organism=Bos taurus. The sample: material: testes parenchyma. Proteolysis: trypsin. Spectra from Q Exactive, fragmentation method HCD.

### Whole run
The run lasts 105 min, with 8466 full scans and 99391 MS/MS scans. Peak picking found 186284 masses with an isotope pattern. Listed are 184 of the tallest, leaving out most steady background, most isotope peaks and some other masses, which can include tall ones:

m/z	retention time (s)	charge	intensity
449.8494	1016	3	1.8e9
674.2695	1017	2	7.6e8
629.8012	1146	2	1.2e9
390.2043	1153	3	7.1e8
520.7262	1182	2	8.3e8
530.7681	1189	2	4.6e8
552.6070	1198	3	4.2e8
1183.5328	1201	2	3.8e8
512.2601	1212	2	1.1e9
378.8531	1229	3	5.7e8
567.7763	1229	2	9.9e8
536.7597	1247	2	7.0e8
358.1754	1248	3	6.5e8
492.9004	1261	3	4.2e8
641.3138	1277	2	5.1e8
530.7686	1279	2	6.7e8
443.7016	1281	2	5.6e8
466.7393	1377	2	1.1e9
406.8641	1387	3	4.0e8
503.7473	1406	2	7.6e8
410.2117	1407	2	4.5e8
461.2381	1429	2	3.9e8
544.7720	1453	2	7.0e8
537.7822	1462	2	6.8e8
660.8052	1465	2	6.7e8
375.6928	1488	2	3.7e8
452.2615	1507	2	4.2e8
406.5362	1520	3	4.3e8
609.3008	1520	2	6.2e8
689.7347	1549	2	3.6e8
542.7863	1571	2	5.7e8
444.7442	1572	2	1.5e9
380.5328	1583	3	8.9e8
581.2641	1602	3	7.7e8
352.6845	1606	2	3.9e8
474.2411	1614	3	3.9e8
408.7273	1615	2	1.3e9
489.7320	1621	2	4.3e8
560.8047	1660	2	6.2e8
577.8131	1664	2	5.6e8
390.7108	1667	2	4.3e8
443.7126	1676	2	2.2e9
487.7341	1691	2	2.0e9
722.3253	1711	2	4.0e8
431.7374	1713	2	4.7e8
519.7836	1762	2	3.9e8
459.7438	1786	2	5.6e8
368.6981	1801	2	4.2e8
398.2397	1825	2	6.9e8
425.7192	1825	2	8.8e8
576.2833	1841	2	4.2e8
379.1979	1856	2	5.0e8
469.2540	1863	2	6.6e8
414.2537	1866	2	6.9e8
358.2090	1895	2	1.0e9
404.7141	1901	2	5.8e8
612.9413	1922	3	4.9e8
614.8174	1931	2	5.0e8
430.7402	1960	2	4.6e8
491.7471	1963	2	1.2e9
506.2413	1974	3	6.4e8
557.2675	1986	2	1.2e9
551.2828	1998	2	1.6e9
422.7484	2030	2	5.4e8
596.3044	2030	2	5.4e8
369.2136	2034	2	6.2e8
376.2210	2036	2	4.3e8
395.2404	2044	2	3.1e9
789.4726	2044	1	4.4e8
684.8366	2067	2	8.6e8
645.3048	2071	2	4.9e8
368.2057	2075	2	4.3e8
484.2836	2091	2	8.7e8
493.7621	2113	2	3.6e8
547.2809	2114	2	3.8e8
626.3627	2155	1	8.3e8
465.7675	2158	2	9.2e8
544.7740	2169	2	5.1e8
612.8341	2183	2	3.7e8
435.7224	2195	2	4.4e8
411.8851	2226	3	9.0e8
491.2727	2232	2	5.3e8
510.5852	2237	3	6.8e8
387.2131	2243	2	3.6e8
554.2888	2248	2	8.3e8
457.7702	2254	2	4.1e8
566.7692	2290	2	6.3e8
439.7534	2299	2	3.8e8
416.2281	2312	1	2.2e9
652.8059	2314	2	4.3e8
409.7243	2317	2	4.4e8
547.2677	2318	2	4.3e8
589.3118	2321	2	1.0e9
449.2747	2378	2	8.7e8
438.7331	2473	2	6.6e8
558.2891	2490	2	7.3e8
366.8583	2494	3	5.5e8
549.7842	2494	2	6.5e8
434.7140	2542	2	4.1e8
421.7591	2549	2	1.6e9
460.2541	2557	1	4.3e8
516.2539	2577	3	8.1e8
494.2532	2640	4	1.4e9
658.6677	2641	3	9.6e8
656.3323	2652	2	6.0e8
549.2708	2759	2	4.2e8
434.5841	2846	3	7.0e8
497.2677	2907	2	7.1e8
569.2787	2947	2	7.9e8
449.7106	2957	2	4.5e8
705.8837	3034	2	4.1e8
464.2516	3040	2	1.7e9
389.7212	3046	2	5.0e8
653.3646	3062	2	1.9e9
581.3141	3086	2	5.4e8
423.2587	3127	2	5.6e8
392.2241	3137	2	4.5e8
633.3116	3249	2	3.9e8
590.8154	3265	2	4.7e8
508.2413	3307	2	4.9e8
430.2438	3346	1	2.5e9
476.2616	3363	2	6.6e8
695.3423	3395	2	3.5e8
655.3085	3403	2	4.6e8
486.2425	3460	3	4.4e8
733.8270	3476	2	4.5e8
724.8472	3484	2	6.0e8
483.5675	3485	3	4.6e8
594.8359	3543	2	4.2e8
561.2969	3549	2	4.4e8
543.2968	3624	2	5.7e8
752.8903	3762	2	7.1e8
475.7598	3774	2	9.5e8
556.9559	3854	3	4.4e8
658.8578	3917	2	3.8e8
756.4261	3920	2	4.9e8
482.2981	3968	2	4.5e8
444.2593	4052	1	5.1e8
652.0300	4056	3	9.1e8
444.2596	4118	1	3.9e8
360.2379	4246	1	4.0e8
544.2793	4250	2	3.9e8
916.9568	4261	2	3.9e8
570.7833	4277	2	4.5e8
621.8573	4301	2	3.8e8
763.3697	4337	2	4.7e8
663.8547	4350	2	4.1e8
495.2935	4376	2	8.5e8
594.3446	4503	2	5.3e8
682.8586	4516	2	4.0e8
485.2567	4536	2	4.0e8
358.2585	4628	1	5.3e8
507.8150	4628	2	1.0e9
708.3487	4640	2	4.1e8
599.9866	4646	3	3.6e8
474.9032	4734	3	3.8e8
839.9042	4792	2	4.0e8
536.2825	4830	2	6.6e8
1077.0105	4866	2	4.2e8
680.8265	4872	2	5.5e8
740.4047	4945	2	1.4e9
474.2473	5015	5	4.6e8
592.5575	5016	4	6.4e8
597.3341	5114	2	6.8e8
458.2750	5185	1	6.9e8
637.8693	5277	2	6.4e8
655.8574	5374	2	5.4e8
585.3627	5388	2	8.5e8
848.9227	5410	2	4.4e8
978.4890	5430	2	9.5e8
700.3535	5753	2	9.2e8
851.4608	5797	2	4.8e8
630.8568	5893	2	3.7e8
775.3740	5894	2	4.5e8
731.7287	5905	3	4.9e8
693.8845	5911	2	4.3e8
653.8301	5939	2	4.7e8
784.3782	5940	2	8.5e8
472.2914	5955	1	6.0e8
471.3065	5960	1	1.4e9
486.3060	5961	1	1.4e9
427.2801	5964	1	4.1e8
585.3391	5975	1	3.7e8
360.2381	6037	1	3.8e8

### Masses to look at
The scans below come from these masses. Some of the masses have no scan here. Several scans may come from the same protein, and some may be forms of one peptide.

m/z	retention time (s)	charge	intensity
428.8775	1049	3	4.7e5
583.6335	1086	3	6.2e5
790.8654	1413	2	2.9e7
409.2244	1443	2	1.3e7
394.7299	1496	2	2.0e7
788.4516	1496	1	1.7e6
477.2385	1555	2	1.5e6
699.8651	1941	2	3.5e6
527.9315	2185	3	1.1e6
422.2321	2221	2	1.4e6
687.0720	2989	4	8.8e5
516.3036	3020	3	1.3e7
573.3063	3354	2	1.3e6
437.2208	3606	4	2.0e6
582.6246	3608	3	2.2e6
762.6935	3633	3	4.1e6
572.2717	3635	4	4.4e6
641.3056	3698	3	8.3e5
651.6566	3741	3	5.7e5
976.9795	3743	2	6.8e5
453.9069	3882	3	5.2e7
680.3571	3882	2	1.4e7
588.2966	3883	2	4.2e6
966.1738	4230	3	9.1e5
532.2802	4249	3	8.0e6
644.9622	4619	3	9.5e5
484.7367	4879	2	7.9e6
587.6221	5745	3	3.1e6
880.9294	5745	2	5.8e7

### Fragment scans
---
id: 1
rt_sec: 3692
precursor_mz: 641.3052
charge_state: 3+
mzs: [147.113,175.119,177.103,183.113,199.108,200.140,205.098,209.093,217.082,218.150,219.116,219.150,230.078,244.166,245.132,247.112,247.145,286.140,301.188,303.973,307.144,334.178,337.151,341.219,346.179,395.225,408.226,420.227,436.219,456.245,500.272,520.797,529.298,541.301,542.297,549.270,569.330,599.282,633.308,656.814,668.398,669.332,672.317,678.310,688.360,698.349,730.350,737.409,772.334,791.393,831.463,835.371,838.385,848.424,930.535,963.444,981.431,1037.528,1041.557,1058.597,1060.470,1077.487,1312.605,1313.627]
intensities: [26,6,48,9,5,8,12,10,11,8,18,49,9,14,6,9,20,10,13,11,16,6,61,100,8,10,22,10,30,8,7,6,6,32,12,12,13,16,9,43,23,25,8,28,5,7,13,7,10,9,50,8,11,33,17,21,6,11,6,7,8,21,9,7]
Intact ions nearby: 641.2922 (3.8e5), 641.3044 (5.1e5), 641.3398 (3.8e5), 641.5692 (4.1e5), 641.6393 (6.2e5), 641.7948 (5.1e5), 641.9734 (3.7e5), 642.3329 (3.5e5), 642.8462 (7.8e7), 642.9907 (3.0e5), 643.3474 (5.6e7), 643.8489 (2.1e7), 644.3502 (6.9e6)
Peak annotations: y1 +K 147.113, y2 +A 218.150, y5 +PPE 541.301, y12^2 656.814, y13^2 +F 730.350, y15^2 +TD 838.385, b2 +FV 247.145, y2-H2O 200.140, y11-H2O^2 599.282, a2 219.150
Rank 1: FVTDFPGSETYHPPEAK (fairly high, 90%)
From: Septin 4 (SEPT4, A1L524)

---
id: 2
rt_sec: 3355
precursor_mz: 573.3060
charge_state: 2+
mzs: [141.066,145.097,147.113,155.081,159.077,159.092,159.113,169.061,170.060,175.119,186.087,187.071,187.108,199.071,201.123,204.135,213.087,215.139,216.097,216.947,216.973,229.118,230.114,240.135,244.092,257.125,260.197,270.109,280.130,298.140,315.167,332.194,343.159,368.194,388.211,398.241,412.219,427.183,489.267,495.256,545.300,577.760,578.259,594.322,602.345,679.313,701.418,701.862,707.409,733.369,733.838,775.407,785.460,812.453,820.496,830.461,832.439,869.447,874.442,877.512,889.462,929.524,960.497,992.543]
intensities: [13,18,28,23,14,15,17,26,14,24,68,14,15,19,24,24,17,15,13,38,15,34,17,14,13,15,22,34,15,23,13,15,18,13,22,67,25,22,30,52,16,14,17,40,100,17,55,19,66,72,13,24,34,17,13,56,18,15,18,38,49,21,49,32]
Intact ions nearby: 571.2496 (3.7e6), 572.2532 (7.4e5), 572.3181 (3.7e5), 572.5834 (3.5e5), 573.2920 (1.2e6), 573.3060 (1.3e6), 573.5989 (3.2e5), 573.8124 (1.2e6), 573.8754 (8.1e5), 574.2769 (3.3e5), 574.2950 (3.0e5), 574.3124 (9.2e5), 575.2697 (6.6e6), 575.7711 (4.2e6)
Peak annotations: y1 +K 147.113, y2 +L 260.197, y4 +ND 489.267, y5 +I 602.345, y6 +V 701.418, y7 +E 830.461, y8 +V 929.524, y7-H2O 812.453, b2-H2O 199.071, b3-H2O 298.140, b4-H2O 427.183, int. IND 343.159
Rank 1: ESVEVINDLK (high, 99%)
From: AT-hook containing transcription factor 1 (AHCTF1, A0ABI0NZI5)
Probable second peptide in the scan: GQAGVMGFPGPK, 2+, precursor 573.29. Ions: b2 186.087, b3 257.125, y4 398.241, y7 733.369, y8 832.439, y9 889.462, y10 960.497

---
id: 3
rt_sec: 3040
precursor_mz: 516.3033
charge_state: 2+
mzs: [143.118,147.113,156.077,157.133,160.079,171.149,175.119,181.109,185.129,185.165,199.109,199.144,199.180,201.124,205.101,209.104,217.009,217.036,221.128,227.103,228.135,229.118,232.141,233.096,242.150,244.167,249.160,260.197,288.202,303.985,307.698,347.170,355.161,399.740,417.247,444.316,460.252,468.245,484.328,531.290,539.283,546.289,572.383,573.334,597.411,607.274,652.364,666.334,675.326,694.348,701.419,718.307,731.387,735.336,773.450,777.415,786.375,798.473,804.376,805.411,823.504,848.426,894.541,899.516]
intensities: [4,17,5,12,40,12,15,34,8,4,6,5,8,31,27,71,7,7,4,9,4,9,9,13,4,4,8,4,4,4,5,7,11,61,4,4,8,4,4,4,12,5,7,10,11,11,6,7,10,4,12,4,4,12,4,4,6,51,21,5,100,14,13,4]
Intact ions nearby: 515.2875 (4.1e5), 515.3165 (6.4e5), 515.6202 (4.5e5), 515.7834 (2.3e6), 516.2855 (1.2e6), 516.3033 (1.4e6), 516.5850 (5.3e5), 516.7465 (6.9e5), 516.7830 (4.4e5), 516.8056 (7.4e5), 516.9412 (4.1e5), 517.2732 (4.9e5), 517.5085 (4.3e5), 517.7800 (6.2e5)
Peak annotations: y1 +R 175.119, y2 +I 288.202, y4 +PV 484.328, y5 +L 597.411, y7 +PE 823.504, y8 +A 894.541, b2 +HA 209.104, a2 181.109
Rank 1: HAPELPVIR (high, 99%)
From: Lipid droplet-associated hydrolase (LDAH, A0AAA9SI10)
Probable second peptide in the scan: MTPEQLAIK, 2+, precursor 515.78. Ions: y1 147.113, b2 233.096, y2 260.197, y4 444.316, y6 701.419, y7 798.473, y8 899.516

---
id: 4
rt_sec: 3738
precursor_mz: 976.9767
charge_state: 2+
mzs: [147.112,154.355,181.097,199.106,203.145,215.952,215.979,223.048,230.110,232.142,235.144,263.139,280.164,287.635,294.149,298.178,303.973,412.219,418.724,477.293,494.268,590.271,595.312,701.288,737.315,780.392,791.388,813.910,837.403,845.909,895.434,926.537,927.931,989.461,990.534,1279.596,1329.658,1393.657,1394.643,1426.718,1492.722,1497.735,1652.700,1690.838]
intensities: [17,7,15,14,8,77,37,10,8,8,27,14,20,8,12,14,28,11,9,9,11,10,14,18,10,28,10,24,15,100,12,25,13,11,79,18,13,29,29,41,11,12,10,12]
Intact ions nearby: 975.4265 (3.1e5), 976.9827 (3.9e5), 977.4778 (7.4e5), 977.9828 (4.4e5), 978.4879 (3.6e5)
Peak annotations: y1 +K 147.112, y2 +M[+15.9949] 294.149, y4 +SL 494.268, y5 +T 595.312, y7 +GQ 780.392, y9 +PL 990.534, y11 +C[+57.0215]Q[+0.9840] 1279.596, y12 +N 1393.657, y13 +V 1492.722, y15 +PT 1690.838, y15^2 845.909, b2 +VY 263.139, y9-CH4SO 926.537, y15-CH4SO^2 813.910, y15-NH3^2 837.403, a2 235.144, int. PT-H2O 181.097, int. PT 199.106, int. PTV-H2O 280.164, int. PTV 298.178, int. PTVN 412.219
Rank 1: VYPTVNC[+57.0215]Q[+0.9840]PLGQTSLM[+15.9949]K (fairly high, 90%); else VYPTVN[+0.9840]C[+57.0215]QPLGQTSLM[+15.9949]K (very low, 10%)
The doubt is over which residue is modified.
From: Kininogen-1 (KNG1, P01044) (or a close relative)

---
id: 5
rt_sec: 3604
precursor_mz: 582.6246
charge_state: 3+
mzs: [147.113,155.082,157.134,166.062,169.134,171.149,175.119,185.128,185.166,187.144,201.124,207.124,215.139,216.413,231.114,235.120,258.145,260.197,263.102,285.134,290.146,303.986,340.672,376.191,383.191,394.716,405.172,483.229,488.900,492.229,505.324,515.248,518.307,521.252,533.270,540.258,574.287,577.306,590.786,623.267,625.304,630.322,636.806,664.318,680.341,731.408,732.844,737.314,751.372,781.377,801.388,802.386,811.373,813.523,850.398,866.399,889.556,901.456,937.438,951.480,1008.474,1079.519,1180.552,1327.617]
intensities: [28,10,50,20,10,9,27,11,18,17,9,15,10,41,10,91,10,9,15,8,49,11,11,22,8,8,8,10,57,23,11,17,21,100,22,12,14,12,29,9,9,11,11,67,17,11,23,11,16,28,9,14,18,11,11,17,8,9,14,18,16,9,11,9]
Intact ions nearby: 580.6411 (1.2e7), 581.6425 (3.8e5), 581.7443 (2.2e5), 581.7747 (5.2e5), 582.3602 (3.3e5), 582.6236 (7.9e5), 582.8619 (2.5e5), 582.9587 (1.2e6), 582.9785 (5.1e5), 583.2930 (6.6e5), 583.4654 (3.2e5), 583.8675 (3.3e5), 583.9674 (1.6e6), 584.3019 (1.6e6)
Peak annotations: y1 +R 175.119, y2 +D 290.146, y3 +D 405.172, y4 +K 533.270, y5 +F 680.341, y5^2 340.672, y6 +A 751.372, y6^2 376.191, y7 +D 866.399, y8 +A 937.438, y9 +A 1008.474, y10 +A 1079.519, y10^2 540.258, y11 +T 1180.552, y11^2 590.786, y12 +F 1327.617, y12^2 664.318, y13^2 +H 732.844, y13^3 488.900, y14^2 +P 781.377, y14^3 521.252, b2 +AI 185.128, a2 157.134
Rank 1: AIPHFTAAADAFKDDR (high, 99%)
From: Protein disulfide-isomerase A5 (PDIA5, Q2KIL5)

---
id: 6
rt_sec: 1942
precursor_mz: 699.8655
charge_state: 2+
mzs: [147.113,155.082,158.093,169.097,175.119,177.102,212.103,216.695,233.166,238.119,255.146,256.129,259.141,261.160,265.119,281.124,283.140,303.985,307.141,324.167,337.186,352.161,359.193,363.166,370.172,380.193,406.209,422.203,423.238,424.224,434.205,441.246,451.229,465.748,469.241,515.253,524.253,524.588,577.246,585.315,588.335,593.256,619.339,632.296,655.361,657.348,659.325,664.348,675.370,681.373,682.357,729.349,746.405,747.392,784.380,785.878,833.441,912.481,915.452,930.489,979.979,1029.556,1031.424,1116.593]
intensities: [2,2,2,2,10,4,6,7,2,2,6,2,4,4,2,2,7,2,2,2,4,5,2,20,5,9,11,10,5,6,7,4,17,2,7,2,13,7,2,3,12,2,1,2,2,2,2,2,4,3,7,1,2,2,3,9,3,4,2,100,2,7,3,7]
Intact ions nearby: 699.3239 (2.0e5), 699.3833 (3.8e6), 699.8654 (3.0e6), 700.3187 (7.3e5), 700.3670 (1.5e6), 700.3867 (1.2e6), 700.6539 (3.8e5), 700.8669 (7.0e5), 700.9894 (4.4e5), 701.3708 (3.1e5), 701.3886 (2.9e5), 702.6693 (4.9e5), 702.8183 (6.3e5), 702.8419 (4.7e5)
Peak annotations: y1 +K 147.113, y6 588.335, y7 +S 675.370, y8 +A 746.405, y9 +S 833.441, y10 +P 930.489, y10^2 465.748, y11 +V 1029.556, y12 +S 1116.593, b3 +GGP 212.103, b4 +A 283.140, b5 +S 370.172, b6 +V 469.241, y10-H2O 912.481, y13-H2O^2 585.315, b5-H2O 352.161, b6-H2O 451.229, a4 255.146, a6 441.246, int. GP 155.082, int. PA 169.097, int. PAS-H2O 238.119, int. PAS 256.129
Rank 1: GGPASVPSASPGTSVK (high, 99%)
From: Dynein light intermediate chain (DYNC1LI2, A0AAA9TTF2)

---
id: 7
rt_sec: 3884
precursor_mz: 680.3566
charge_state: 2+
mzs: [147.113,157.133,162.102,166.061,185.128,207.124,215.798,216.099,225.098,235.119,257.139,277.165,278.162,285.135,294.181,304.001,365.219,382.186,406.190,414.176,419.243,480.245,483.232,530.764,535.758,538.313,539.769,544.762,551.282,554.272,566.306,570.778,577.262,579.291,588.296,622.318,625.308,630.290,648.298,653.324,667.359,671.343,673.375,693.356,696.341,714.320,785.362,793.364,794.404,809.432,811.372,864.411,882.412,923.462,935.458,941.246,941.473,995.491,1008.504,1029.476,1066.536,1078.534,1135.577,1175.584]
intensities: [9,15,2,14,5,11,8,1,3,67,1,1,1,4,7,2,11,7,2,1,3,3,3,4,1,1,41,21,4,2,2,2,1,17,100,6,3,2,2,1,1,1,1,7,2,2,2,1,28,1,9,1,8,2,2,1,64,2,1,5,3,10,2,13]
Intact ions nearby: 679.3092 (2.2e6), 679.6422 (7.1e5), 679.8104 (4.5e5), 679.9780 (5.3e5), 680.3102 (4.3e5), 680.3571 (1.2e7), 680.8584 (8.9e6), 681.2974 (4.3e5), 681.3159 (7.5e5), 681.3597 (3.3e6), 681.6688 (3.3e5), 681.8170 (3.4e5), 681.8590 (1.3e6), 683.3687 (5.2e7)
Against scan 5, this peptide measures about 386.15 Da lighter. The peaks in common include that scan's b2. Moved by the same mass: that scan's y4 to 147.113 (y1 here), y5 to 294.181 (y2 here), y6 to 365.219 (y3 here), y7 to 480.245 (y4 here), y8 to 551.282 (y5 here).
Peak annotations: y1 +K 147.113, y2 +F 294.181, y3 +A 365.219, y4 +D 480.245, y5 +A 551.282, y6 +A 622.318, y7 +A 693.356, y8 +T 794.404, y9 +F 941.473, y10 +H 1078.534, y10^2 539.769, y11 +P 1175.584, y11^2 588.296, b2 +AI 185.128, b4 +PH 419.243, b5 +F 566.306, b6 +T 667.359, b8 +AA 809.432, b10 +AD 995.491, b11 +A 1066.536, y9-H2O 923.462, y10-H2O^2 530.764, y11-H2O^2 579.291, a2 157.133, a5 538.313, int. PH-CO 207.124, int. PH 235.119, int. HF-CO 257.139, int. HF 285.135, int. PHF 382.186, int. PHFT 483.232, int. PHFTA 554.272, int. PHFTAA 625.308
Rank 1: AIPHFTAAADAFK (high, 99%)
From: Protein disulfide-isomerase A5 (PDIA5, Q2KIL5)

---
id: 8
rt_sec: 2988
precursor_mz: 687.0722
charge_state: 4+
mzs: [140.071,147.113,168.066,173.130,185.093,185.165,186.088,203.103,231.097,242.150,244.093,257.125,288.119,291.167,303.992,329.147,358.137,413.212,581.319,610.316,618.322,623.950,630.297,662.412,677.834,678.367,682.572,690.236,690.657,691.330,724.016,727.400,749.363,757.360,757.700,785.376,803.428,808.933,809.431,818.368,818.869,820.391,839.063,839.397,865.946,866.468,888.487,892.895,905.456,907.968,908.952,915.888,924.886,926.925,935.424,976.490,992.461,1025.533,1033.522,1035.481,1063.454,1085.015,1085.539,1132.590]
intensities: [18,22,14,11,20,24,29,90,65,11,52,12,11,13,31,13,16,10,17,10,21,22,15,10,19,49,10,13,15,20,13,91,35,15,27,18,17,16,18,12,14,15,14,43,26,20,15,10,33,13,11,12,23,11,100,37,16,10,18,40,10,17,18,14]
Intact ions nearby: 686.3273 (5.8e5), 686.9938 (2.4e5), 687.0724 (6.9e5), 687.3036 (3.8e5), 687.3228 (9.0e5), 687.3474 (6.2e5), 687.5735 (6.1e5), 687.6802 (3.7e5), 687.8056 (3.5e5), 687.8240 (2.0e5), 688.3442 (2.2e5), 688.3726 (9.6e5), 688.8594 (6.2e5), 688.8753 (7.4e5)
Peak annotations: y1 +K 147.113, y3 +SG 291.167, y6 +ERD 691.330, y7 +E 820.391, y9 +QD 1063.454, y11^2 +PV 630.297, y15^2 818.368, y17^3 +PH 623.950, y19^2 +SL 1035.481, y19^3 690.657, y20^2 +V 1085.015, y21^3 +T 757.360, y24^3 +GST 839.063, b2 +TE 231.097, b3 +G 288.119, a2 203.103, precursor-H2O^4 682.572, y21^3 13C 757.700, y15^2 13C 818.869
Rank 1: TEGSTTVSLPHSAMSPVQDEERDSGK (high, 99%)
From: Kininogen-1 (KNG1, P01044) (or a close relative)

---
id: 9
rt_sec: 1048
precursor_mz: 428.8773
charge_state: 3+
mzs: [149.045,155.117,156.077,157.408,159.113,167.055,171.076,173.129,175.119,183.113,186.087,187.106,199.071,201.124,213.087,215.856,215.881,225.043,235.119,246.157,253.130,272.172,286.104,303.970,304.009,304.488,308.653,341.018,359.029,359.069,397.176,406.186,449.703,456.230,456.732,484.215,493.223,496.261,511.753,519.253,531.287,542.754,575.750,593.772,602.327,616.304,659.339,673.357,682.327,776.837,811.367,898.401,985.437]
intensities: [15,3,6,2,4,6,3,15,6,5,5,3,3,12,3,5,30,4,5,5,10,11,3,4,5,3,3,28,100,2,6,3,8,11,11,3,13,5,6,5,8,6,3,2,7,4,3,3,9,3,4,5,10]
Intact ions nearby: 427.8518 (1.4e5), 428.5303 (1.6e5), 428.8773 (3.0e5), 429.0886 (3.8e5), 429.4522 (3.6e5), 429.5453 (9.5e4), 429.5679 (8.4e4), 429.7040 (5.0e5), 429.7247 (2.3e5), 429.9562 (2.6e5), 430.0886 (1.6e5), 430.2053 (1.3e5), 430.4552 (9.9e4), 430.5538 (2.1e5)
Peak annotations: y1 +R 175.119, y2 +P 272.172, y4 +SH 496.261, y6 +GE 682.327, y7 +E 811.367, y7^2 406.186, y8 +S 898.401, y8^2 449.703, y9 +S 985.437, y9^2 493.223, y10^2 +V 542.754, b2 +VT 201.124, y7-H2O^2 397.176, y9-H2O^2 484.215, b2-H2O 183.113, a2 173.129
Rank 1: VTVSSEGESHPR (high, 99%)
From: Ig mu chain C region (A0A3Q1M032)

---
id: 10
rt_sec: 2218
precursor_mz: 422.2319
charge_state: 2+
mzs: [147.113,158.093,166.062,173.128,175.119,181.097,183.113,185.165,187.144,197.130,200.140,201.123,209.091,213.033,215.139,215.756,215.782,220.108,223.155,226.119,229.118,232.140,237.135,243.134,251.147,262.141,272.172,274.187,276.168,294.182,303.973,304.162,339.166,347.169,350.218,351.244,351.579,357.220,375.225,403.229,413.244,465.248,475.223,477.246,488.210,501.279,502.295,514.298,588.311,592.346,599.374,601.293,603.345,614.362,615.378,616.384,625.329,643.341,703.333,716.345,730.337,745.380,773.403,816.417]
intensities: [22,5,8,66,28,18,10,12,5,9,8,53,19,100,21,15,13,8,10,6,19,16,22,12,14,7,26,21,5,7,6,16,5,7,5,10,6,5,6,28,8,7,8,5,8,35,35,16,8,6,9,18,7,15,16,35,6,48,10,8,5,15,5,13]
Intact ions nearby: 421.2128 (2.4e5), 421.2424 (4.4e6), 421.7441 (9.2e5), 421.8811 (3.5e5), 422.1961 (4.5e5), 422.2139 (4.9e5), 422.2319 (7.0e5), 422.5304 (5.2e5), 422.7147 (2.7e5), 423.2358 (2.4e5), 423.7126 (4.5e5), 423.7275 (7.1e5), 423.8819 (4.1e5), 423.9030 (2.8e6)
Peak annotations: y1 +R 175.119, y2 +P 272.172, y4 +IE 514.298, y5 +E 643.341, b2 +SL 201.123, y1-NH3 158.093, y5-H2O 625.329, b2-H2O 183.113, a2 173.128
Rank 1: SLEIEPR (fairly high, 85%); else SLELEPR (very low, 5%)
These differ only by I and L, which have the same mass.
From: SOS Ras/Rac guanine nucleotide exchange factor 1 (SOS1, A0AAA9TIR9)

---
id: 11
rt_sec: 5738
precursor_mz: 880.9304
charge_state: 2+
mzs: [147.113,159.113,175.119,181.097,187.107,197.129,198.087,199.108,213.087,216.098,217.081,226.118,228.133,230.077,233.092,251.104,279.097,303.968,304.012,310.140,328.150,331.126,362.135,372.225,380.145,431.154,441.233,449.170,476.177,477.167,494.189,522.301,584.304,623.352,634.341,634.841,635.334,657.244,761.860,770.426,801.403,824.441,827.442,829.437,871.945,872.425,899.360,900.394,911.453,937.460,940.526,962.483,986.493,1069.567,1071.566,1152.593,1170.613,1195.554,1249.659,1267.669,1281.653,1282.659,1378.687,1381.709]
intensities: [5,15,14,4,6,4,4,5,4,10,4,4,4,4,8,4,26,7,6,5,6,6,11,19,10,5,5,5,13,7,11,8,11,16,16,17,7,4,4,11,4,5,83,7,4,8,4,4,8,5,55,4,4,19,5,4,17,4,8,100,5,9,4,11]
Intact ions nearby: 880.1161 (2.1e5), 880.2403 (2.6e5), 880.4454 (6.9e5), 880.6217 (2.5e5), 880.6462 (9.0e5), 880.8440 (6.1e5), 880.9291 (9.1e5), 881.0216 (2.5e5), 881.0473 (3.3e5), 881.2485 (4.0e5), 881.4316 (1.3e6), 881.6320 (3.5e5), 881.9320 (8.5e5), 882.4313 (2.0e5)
Peak annotations: y1 +R 175.119, y4 +SFI 522.301, y5 +T 623.352, y6 +F 770.426, y7 +G 827.442, y8 +L 940.526, y9 +E 1069.567, y10 +T 1170.613, y11 +P 1267.669, y11^2 634.341, y12 +N 1381.709, b2 +YD 279.097, b3 +T 380.145, b4 +N 494.189, y10-H2O 1152.593, y11-H2O 1249.659, b3-H2O 362.135, b4-H2O 476.177, b4-NH3 477.167, a2 251.104, precursor-NH3^2 872.425, int. PT-H2O 181.097, int. TN-H2O 198.087, int. PT 199.108, int. TN 216.098, int. DT 217.081, int. PTE-H2O 310.140, int. PTE 328.150, int. DTN 331.126, int. PTEL 441.233, y11^2 13C 634.841
Rank 1: YDTNPTELGFTSFIR (high, 99%)
From: Protein disulfide-isomerase A5 (PDIA5, Q2KIL5)

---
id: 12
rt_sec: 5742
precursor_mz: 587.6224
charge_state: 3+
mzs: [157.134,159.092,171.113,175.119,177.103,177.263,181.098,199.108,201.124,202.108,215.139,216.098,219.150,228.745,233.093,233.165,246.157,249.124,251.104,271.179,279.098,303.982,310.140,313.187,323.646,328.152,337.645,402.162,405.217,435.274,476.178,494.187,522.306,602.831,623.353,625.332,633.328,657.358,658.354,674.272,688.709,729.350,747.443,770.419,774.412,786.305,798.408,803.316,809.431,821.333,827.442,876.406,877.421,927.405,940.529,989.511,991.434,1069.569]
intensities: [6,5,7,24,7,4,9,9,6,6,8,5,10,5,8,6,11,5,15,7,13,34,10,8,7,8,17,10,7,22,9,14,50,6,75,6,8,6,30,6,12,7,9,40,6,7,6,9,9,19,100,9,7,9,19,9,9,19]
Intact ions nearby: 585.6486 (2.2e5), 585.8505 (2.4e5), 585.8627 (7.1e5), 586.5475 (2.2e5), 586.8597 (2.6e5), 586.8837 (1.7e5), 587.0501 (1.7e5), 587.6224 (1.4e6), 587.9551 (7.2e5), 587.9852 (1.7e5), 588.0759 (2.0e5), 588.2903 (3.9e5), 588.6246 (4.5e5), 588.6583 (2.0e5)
The same neutral mass as scan 11, at another charge and at about the same time. The peaks in common include scan 11's b4, y1, y4, y5, y6, y7, y8 and y9.
Peak annotations: y1 +R 175.119, y3 +FI 435.274, y4 +S 522.306, y5 +T 623.353, y6 +F 770.419, y7 +G 827.442, y8 +L 940.529, y9 +E 1069.569, b2 +YD 279.098, b4 +TN 494.187, b7 +PTE 821.333, b9 +LG 991.434, y2-NH3 271.179, y7-H2O 809.431, y7-H2O^2 405.217, y11-H2O^2 625.332, b4-H2O 476.178, b6-H2O 674.272, b7-H2O 803.316, a2 251.104, int. LG 171.113, int. PT-H2O 181.098, int. PT 199.108, int. TN 216.098, int. FT 249.124, int. PTE-H2O 310.140, int. PTE 328.152
Rank 1: YDTNPTELGFTSFIR (high, 99%)
From: Protein disulfide-isomerase A5 (PDIA5, Q2KIL5)

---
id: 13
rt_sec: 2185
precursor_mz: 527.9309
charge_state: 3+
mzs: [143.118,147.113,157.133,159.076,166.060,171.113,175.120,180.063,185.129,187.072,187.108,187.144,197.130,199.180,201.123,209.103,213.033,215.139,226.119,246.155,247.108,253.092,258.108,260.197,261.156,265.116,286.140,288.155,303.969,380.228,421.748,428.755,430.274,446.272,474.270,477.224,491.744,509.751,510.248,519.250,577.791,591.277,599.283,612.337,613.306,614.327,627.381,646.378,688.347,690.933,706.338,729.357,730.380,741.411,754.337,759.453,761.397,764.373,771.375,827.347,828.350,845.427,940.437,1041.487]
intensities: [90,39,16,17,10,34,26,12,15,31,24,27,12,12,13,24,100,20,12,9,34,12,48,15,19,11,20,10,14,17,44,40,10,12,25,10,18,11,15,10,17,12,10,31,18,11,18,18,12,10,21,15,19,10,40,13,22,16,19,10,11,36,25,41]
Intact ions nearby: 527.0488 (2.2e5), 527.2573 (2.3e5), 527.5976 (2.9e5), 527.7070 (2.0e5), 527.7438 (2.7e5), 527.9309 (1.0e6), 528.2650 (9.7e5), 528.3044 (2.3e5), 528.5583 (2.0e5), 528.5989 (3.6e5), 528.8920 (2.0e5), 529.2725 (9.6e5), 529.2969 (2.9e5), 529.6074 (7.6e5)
Peak annotations: y1 +K 147.113, y2 +N 261.156, y5 +NSE 591.277, y6 +Y 754.337, y7 +K[+58.0055] 940.437, y8 +T 1041.487, y9^2 +L 577.791, y10^2 +A 613.306, y12^2 +DA 706.338, b2 +AV 171.113, b3 +D 286.140, a2 143.118, int. DAA 258.108
Rank 1: AVDAALTK[+58.0055]YNSENK (medium, 75%)
From: Kininogen-1 (KNG1, P01044) (or a close relative), if the peptide is right

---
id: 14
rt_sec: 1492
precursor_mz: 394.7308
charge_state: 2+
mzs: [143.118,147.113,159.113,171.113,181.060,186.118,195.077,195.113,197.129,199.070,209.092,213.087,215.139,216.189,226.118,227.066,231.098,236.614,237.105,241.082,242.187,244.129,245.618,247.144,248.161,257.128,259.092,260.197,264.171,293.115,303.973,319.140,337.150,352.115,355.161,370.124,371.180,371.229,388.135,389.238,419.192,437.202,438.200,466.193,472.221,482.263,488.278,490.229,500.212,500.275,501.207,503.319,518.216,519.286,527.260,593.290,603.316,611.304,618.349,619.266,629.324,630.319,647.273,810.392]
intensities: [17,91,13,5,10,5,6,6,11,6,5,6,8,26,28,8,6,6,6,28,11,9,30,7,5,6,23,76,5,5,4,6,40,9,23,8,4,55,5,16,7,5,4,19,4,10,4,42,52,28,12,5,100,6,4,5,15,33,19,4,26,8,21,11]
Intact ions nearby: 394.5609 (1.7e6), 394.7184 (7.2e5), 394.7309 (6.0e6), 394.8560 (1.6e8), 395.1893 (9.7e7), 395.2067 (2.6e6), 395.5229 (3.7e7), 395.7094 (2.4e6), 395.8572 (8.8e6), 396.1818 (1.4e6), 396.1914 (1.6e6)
Peak annotations: y1 +K 147.113, y2 +T 248.161, y5 +AAL 503.319, y6 +D 618.349, b2 +AV 171.113, a2 143.118
Rank 1: AVDAALTK (fairly high, 90%)
From: Kininogen-1 (KNG1, P01044) (or a close relative)

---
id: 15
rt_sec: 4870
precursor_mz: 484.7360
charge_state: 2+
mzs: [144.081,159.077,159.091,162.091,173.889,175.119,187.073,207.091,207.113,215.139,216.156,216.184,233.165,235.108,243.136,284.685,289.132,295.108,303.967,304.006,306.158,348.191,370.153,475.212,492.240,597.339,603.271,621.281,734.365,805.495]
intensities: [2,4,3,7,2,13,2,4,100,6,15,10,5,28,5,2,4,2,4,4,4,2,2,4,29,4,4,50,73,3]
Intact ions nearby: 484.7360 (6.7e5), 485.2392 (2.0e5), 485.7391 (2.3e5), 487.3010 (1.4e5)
Peak annotations: y1 +R 175.119, y2 +M 306.158, y3 +W 492.240, y4 +E 621.281, y5 +I 734.365, b2 +SF 235.108, b3 +I 348.191, y2-NH3 289.132, y3-NH3 475.212, y4-H2O 603.271, a2 207.113, int. IE-CO 215.139, int. IE 243.136, W immonium 159.091
Rank 1: SFIEWMR (high, 99%)
From: Protein disulfide-isomerase A5 (PDIA5, Q2KIL5)

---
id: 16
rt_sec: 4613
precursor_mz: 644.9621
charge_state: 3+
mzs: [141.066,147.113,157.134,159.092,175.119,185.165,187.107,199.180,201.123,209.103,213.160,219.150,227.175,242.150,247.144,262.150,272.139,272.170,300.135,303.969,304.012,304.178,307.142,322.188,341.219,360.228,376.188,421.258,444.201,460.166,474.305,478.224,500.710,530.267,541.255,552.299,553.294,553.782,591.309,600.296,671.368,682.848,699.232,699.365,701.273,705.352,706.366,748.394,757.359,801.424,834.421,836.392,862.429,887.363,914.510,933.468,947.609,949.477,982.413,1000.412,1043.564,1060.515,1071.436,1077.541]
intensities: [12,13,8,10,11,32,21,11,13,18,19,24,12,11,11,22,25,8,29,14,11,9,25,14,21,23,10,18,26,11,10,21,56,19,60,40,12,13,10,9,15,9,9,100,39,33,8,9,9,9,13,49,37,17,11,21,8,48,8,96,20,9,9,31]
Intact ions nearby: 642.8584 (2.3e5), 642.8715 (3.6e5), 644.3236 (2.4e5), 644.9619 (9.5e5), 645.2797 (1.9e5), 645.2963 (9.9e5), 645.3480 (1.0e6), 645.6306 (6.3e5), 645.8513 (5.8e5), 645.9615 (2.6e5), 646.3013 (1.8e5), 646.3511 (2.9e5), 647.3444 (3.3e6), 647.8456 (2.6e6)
Peak annotations: y1 +K 147.113, y2 +C[+57.0215] 307.142, y3 +H 444.201, y4 +P 541.255, y6 +WC[+57.0215] 887.363, y7 +P[+15.9949] 1000.412, y7^2 500.710, y8 +A 1071.436, b2 +HA 209.103, b3 +L 322.188, b4 +V 421.258, b5 +M 552.299, b6 +F 699.365, b7 +Y 862.429, b8 +A 933.468, b3-H2O 304.178, a6 671.368, int. LV-CO 185.165, int. LV 213.160, int. P[+15.9949]W-CO 272.139, int. P[+15.9949]W 300.135, int. P[+15.9949]WC[+57.0215] 460.166, W immonium 159.092
Rank 1: HALVMFYAP[+15.9949]WC[+57.0215]PHC[+57.0215]K (medium, 75%); else HALVMFYAPW[+15.9949]C[+57.0215]PHC[+57.0215]K (very low, 20%)
The doubt is over which residue is modified.
From: Protein disulfide-isomerase A5 (PDIA5, Q2KIL5)

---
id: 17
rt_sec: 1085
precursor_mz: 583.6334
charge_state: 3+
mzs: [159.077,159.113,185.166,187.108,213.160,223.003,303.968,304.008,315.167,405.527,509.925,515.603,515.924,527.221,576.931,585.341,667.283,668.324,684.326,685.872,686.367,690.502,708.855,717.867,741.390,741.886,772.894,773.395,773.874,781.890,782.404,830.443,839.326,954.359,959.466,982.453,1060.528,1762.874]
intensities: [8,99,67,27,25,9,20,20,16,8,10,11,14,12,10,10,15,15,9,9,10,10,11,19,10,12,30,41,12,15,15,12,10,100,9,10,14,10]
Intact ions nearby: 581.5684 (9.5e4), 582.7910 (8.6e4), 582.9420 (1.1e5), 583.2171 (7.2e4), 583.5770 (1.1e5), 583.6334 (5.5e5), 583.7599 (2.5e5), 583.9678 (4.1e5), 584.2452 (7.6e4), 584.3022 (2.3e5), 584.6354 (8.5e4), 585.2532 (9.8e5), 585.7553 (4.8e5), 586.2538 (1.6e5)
Peak annotations: y5 585.341, y8 +GST 830.443, y9 +E 959.466, y10 +T 1060.528, y12^2 +M[+15.9949]K 668.324, y13^2 +V 717.867, y14^2 +Q 781.890, b2 +SV 187.108, b3 +Q 315.167, y13-CH4SO^2 685.872, y13-H2O^2 708.855, y14-H2O^2 772.894, b7-NH3 773.395, a2 159.113
Rank 1: SVQVM[+15.9949]KTEGSTTTHVK (fairly high, 90%)
From: a variant or close relative of Kininogen-1 (KNG1, P01044)

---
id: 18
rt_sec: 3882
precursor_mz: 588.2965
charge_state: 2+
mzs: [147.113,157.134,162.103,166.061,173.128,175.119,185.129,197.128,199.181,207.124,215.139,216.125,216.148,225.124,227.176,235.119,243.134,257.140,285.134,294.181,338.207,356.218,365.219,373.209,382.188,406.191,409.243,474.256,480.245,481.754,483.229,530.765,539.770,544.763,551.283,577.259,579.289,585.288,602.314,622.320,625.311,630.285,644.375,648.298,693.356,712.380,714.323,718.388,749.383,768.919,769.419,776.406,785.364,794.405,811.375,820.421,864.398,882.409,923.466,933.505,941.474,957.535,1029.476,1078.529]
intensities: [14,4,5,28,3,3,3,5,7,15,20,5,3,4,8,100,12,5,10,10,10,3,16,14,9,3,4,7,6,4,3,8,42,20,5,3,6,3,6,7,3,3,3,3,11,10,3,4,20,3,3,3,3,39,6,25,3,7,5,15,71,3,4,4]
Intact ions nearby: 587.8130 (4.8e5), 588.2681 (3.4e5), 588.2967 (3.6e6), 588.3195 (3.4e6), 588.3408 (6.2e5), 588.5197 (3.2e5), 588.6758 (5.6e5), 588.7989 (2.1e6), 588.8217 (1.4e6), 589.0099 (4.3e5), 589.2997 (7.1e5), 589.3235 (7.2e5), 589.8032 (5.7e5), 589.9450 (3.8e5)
Relative to scan 7, this peptide measures about 184.12 Da lighter. The two peak together, so the shorter may have broken off the longer in the ion source. The peaks in common include that scan's y4, y5, y6, y7, y8, y9, y10 and y10^2. Moved by the same mass: that scan's b4 to 235.119 (b2 here), b5 to 382.188 (b3 here), b8 to 625.311 (b6 here), b10 to 811.375 (b8 here), b11 to 882.409 (b9 here).
Peak annotations: y1 +K 147.113, y2 +F 294.181, y3 +A 365.219, y4 +D 480.245, y5 +A 551.283, y6 +A 622.320, y7 +A 693.356, y8 +T 794.405, y9 +F 941.474, y10 +H 1078.529, y10^2 539.770, b2 +PH 235.119, b3 +F 382.188, b6 +TAA 625.311, b8 +AD 811.375, b8^2 406.191, b9 +A 882.409, b10 +F 1029.476, y9-H2O 923.466, y10-H2O^2 530.765, b9-H2O 864.398, a2 207.124, precursor-H2O^2 579.289, int. HF-CO 257.140, int. HF 285.134
Rank 1: PHFTAAADAFK (high, 99%)
From: Protein disulfide-isomerase A5 (PDIA5, Q2KIL5)

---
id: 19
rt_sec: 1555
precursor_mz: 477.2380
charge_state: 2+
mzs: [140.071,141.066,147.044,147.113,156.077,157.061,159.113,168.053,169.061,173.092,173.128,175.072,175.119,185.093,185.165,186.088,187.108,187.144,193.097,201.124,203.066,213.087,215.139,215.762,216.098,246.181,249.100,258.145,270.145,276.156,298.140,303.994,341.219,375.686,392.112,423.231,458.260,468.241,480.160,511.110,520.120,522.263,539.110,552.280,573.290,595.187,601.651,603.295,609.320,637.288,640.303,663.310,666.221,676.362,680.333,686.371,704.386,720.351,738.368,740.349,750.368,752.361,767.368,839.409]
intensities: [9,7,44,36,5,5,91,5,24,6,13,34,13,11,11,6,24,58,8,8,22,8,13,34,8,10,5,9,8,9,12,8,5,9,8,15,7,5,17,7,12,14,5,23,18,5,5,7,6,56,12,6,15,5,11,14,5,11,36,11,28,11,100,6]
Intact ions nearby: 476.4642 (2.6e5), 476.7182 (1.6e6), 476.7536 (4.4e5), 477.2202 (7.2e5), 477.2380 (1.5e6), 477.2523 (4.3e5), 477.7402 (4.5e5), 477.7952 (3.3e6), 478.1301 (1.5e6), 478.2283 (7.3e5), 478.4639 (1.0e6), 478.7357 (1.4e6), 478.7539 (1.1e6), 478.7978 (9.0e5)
Peak annotations: y1 +R 175.119, y3 +TF 423.231, y4 +E 552.280, y5 +Q 680.333, y6 +S 767.368, b2 +SV 187.108, y5-NH3 663.310, a2 159.113, precursor-H2O^2 468.241
Rank 1: SVSQETFR (high, 99%)
From: E3 ubiquitin-protein ligase Hakai (CBLL1, A0AAA9TAP8)

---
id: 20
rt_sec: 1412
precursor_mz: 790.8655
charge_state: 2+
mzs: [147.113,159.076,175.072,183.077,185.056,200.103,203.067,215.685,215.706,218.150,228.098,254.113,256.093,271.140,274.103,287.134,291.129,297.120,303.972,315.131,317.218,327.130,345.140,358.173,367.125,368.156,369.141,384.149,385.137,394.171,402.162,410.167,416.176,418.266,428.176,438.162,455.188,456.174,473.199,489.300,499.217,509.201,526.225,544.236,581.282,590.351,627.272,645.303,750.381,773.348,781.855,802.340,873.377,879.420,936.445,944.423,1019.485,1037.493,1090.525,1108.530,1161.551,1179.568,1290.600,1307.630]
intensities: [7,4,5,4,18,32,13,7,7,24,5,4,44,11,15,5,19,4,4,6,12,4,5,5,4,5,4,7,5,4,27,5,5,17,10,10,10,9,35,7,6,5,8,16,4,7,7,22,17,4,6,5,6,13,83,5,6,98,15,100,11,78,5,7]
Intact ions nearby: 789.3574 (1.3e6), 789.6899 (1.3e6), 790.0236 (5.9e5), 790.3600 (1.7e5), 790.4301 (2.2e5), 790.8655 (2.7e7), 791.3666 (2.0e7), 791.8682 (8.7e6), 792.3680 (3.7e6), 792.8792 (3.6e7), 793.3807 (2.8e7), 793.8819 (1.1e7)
Peak annotations: y1 +K 147.113, y2 +A 218.150, y3 +V 317.218, y4 +T 418.266, y5 +A 489.300, y6 +T 590.351, y7 +C[+57.0215] 750.381, y8 +E 879.420, y9 +G 936.445, y10 +T 1037.493, y11 +A 1108.530, y12 +A 1179.568, y13 +Q 1307.630, b2 +DS 203.067, b3 +A 274.103, b4 +Q 402.162, b5 +A 473.199, b6 +A 544.236, y10-H2O 1019.485, y11-H2O 1090.525, y12-H2O 1161.551, y12-H2O^2 581.282, y13-NH3 1290.600, b2-H2O 185.056, b3-H2O 256.093, b4-H2O 384.149, b4-NH3 385.137, b5-H2O 455.188, b5-NH3 456.174, b6-H2O 526.225, b7-H2O 627.272, a2 175.072, precursor-H2O^2 781.855, int. SA 159.076, int. AQ 200.103, int. AQA 271.140, int. SAQ 287.134, int. SAQA 358.173
Rank 1: DSAQAATGEC[+57.0215]TATVAK (high, 99%)
From: Kininogen-1 (KNG1, P01044)

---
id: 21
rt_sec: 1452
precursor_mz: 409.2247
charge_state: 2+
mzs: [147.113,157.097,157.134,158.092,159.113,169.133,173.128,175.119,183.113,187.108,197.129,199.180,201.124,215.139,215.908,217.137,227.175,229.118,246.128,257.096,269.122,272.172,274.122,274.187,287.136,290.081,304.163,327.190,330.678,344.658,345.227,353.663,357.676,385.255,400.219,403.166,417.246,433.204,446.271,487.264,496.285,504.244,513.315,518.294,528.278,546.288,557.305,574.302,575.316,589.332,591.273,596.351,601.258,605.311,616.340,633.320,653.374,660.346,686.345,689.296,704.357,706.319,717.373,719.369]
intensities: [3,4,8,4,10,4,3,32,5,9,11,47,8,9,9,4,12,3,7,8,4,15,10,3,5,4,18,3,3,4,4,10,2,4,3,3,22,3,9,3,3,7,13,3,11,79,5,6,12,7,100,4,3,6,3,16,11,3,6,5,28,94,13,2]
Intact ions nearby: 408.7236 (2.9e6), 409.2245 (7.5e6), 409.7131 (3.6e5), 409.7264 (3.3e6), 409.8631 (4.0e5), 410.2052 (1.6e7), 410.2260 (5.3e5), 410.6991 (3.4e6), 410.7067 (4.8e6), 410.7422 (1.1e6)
Peak annotations: y1 +R 175.119, y2 +E 304.163, y3 +I 417.246, y4 +E 546.288, y6 +SA 704.357, b2 +IS 201.124, y1-NH3 158.092, y2-NH3 287.136, y4-H2O 528.278, y6-H2O 686.345, b2-H2O 183.113, a2 173.128, precursor-H2O^2 400.219
Rank 1: ISAEIER (medium, 80%); else LLSAEER (very low, 10%)
More than one sequence is compatible with the scan.
Probable second peptide in the scan: VGM[+15.9949]QIPR, 2+, precursor 408.72. Ions: b2 157.097, y2 272.172, y3 385.255, y4 513.315, y5 660.346, y6 717.373

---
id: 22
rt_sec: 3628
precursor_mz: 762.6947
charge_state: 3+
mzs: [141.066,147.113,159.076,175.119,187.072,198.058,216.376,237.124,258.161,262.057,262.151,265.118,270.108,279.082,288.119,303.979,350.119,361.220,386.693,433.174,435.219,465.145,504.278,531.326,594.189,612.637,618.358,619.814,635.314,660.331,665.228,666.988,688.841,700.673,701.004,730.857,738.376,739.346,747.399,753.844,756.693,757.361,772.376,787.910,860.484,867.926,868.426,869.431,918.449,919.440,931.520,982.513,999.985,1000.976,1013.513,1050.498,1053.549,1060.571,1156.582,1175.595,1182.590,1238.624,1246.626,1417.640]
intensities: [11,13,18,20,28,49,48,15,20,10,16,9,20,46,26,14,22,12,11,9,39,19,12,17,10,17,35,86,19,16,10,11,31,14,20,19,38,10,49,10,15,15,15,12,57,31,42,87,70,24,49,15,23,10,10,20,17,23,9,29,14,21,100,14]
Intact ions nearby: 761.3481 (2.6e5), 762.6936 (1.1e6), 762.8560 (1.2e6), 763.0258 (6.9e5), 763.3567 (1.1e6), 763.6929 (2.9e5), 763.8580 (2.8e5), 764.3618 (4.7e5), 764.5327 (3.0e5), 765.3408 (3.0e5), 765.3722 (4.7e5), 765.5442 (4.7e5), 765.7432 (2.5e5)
Peak annotations: y1 +R 175.119, y4 +VTE 504.278, y5 +M 635.314, y6 +H 772.376, y6^2 386.693, y7 +P 869.431, y7^2 435.219, y8 +L 982.513, y9 +A 1053.549, y10 +E 1182.590, y11^2 +H 660.331, y12^2 +G 688.841, y13^2 +V 738.376, y14^2 +V 787.910, y15^2 +C[+57.0215] 867.926, y16^2 +T 918.449, y17^2 +Y 999.985, y17^3 666.988, y18^2 +T 1050.498, y18^3 700.673, b2 +GE 187.072, b3 +T 288.119, b13 1417.640, b3-H2O 270.108, b4-H2O 433.174, a2 159.076, precursor-H2O^3 756.693, y18^3 13C 701.004, y15^2 13C 868.426
Rank 1: GETYTC[+57.0215]VVGHEALPHMVTER (high, 99%)
From: Ig mu chain C region (A0A3Q1M032)

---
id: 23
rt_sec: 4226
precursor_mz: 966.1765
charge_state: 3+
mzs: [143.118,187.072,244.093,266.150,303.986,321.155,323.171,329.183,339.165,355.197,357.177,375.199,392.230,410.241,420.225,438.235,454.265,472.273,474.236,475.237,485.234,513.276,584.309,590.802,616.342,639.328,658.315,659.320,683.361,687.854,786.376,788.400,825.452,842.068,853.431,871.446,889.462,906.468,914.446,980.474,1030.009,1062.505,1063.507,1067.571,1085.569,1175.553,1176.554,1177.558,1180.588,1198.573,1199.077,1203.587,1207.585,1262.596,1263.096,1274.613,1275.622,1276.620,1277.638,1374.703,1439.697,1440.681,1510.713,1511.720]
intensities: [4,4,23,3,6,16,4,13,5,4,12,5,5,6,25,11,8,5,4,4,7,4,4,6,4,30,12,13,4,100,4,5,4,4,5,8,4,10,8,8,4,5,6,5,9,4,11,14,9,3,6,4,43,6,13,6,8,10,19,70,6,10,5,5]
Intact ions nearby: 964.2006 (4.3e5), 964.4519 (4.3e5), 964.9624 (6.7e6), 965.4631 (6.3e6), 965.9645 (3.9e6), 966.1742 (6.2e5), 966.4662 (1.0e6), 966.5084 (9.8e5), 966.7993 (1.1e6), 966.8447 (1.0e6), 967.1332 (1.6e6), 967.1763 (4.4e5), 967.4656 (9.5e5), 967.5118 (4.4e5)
Peak annotations: y5 513.276, y6 +A 584.309, y8 +LQ 825.452, y11 +PEE 1180.588, y11^2 590.802, y12 +P 1277.638, y12^2 639.328, y13 +P 1374.703, y13^2 687.854, y18^2 906.468, b5 472.273, b8 +TQS 788.400, b9 +T 889.462, b11 +PV 1085.569, b4-H2O 355.197, b5-H2O 454.265, b7-H2O 683.361, b9-H2O 871.446, b11-H2O 1067.571, a2 143.118, int. VTQ 329.183, int. PGPS 339.165, int. PGPSV 438.235
Rank 1: AVTTVTQSTPVPGPSVPPPEELQASPGPR (fairly high, 90%)
From: Host cell factor 1 (HCFC1, A0A3Q1NNQ9)
Probable second peptide in the scan: DAGIQPEEVSYINAHATSTPLGDAAENK, 3+, precursor 966.80. Ions: b2 187.072, b3 244.093, b4 357.177, b5 485.234, y12 1203.587, y13 1274.613

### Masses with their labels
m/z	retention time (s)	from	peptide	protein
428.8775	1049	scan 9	VTVSSEGESHPR	Ig mu chain C region (A0A3Q1M032)
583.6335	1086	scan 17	SVQVM[+15.9949]KTEGSTTTHVK	a variant or close relative of KNG1
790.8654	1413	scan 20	DSAQAATGEC[+57.0215]TATVAK	KNG1
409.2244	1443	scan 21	ISAEIER (uncertain)	-
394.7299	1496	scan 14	AVDAALTK	KNG1 (or a close relative)
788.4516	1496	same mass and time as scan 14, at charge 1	AVDAALTK	KNG1 (or a close relative)
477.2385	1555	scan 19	SVSQETFR	CBLL1
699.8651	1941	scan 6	GGPASVPSASPGTSVK	DYNC1LI2
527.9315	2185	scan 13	AVDAALTK[+58.0055]YNSENK (uncertain)	KNG1 (or a close relative), if the peptide is right
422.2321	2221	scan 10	SLEIEPR	SOS1
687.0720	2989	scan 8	TEGSTTVSLPHSAMSPVQDEERDSGK	KNG1 (or a close relative)
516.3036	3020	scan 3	HAPELPVIR	LDAH
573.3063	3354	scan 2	ESVEVINDLK	AHCTF1
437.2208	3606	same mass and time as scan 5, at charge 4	AIPHFTAAADAFKDDR	PDIA5
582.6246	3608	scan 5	AIPHFTAAADAFKDDR	PDIA5
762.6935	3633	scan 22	GETYTC[+57.0215]VVGHEALPHMVTER	Ig mu chain C region (A0A3Q1M032)
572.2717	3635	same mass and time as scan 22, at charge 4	GETYTC[+57.0215]VVGHEALPHMVTER	Ig mu chain C region (A0A3Q1M032)
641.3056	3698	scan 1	FVTDFPGSETYHPPEAK	SEPT4
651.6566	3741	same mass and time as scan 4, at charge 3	VYPTVNC[+57.0215]Q[+0.9840]PLGQTSLM[+15.9949]K (site uncertain)	KNG1 (or a close relative)
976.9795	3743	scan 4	VYPTVNC[+57.0215]Q[+0.9840]PLGQTSLM[+15.9949]K (site uncertain)	KNG1 (or a close relative)
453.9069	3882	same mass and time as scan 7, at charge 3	AIPHFTAAADAFK	PDIA5
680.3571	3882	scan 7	AIPHFTAAADAFK	PDIA5
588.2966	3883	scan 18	PHFTAAADAFK	PDIA5
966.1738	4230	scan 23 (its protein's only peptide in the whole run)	AVTTVTQSTPVPGPSVPPPEELQASPGPR	HCFC1 (rests on one peptide)
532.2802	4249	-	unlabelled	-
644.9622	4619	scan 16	HALVMFYAP[+15.9949]WC[+57.0215]PHC[+57.0215]K (site uncertain)	PDIA5
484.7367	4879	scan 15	SFIEWMR	PDIA5
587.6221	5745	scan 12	YDTNPTELGFTSFIR	PDIA5
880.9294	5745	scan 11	YDTNPTELGFTSFIR	PDIA5

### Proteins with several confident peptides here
- Scans 4, 8, 14, 17 and 20: 5 peptides of Kininogen-1 (KNG1, P01044) or of its close relatives. Scan 13 may belong here too.
- Scans 5, 7, 11, 12, 15, 16 and 18: 6 peptides of Protein disulfide-isomerase A5 (PDIA5, Q2KIL5). These scans cover residues 376-382, 418-432, 434-449 and 490-504 of its 521 residues.
- Scans 9 and 22: 2 peptides of Ig mu chain C region (A0A3Q1M032). These scans cover residues 41-52 and 458-477 of its 503 residues.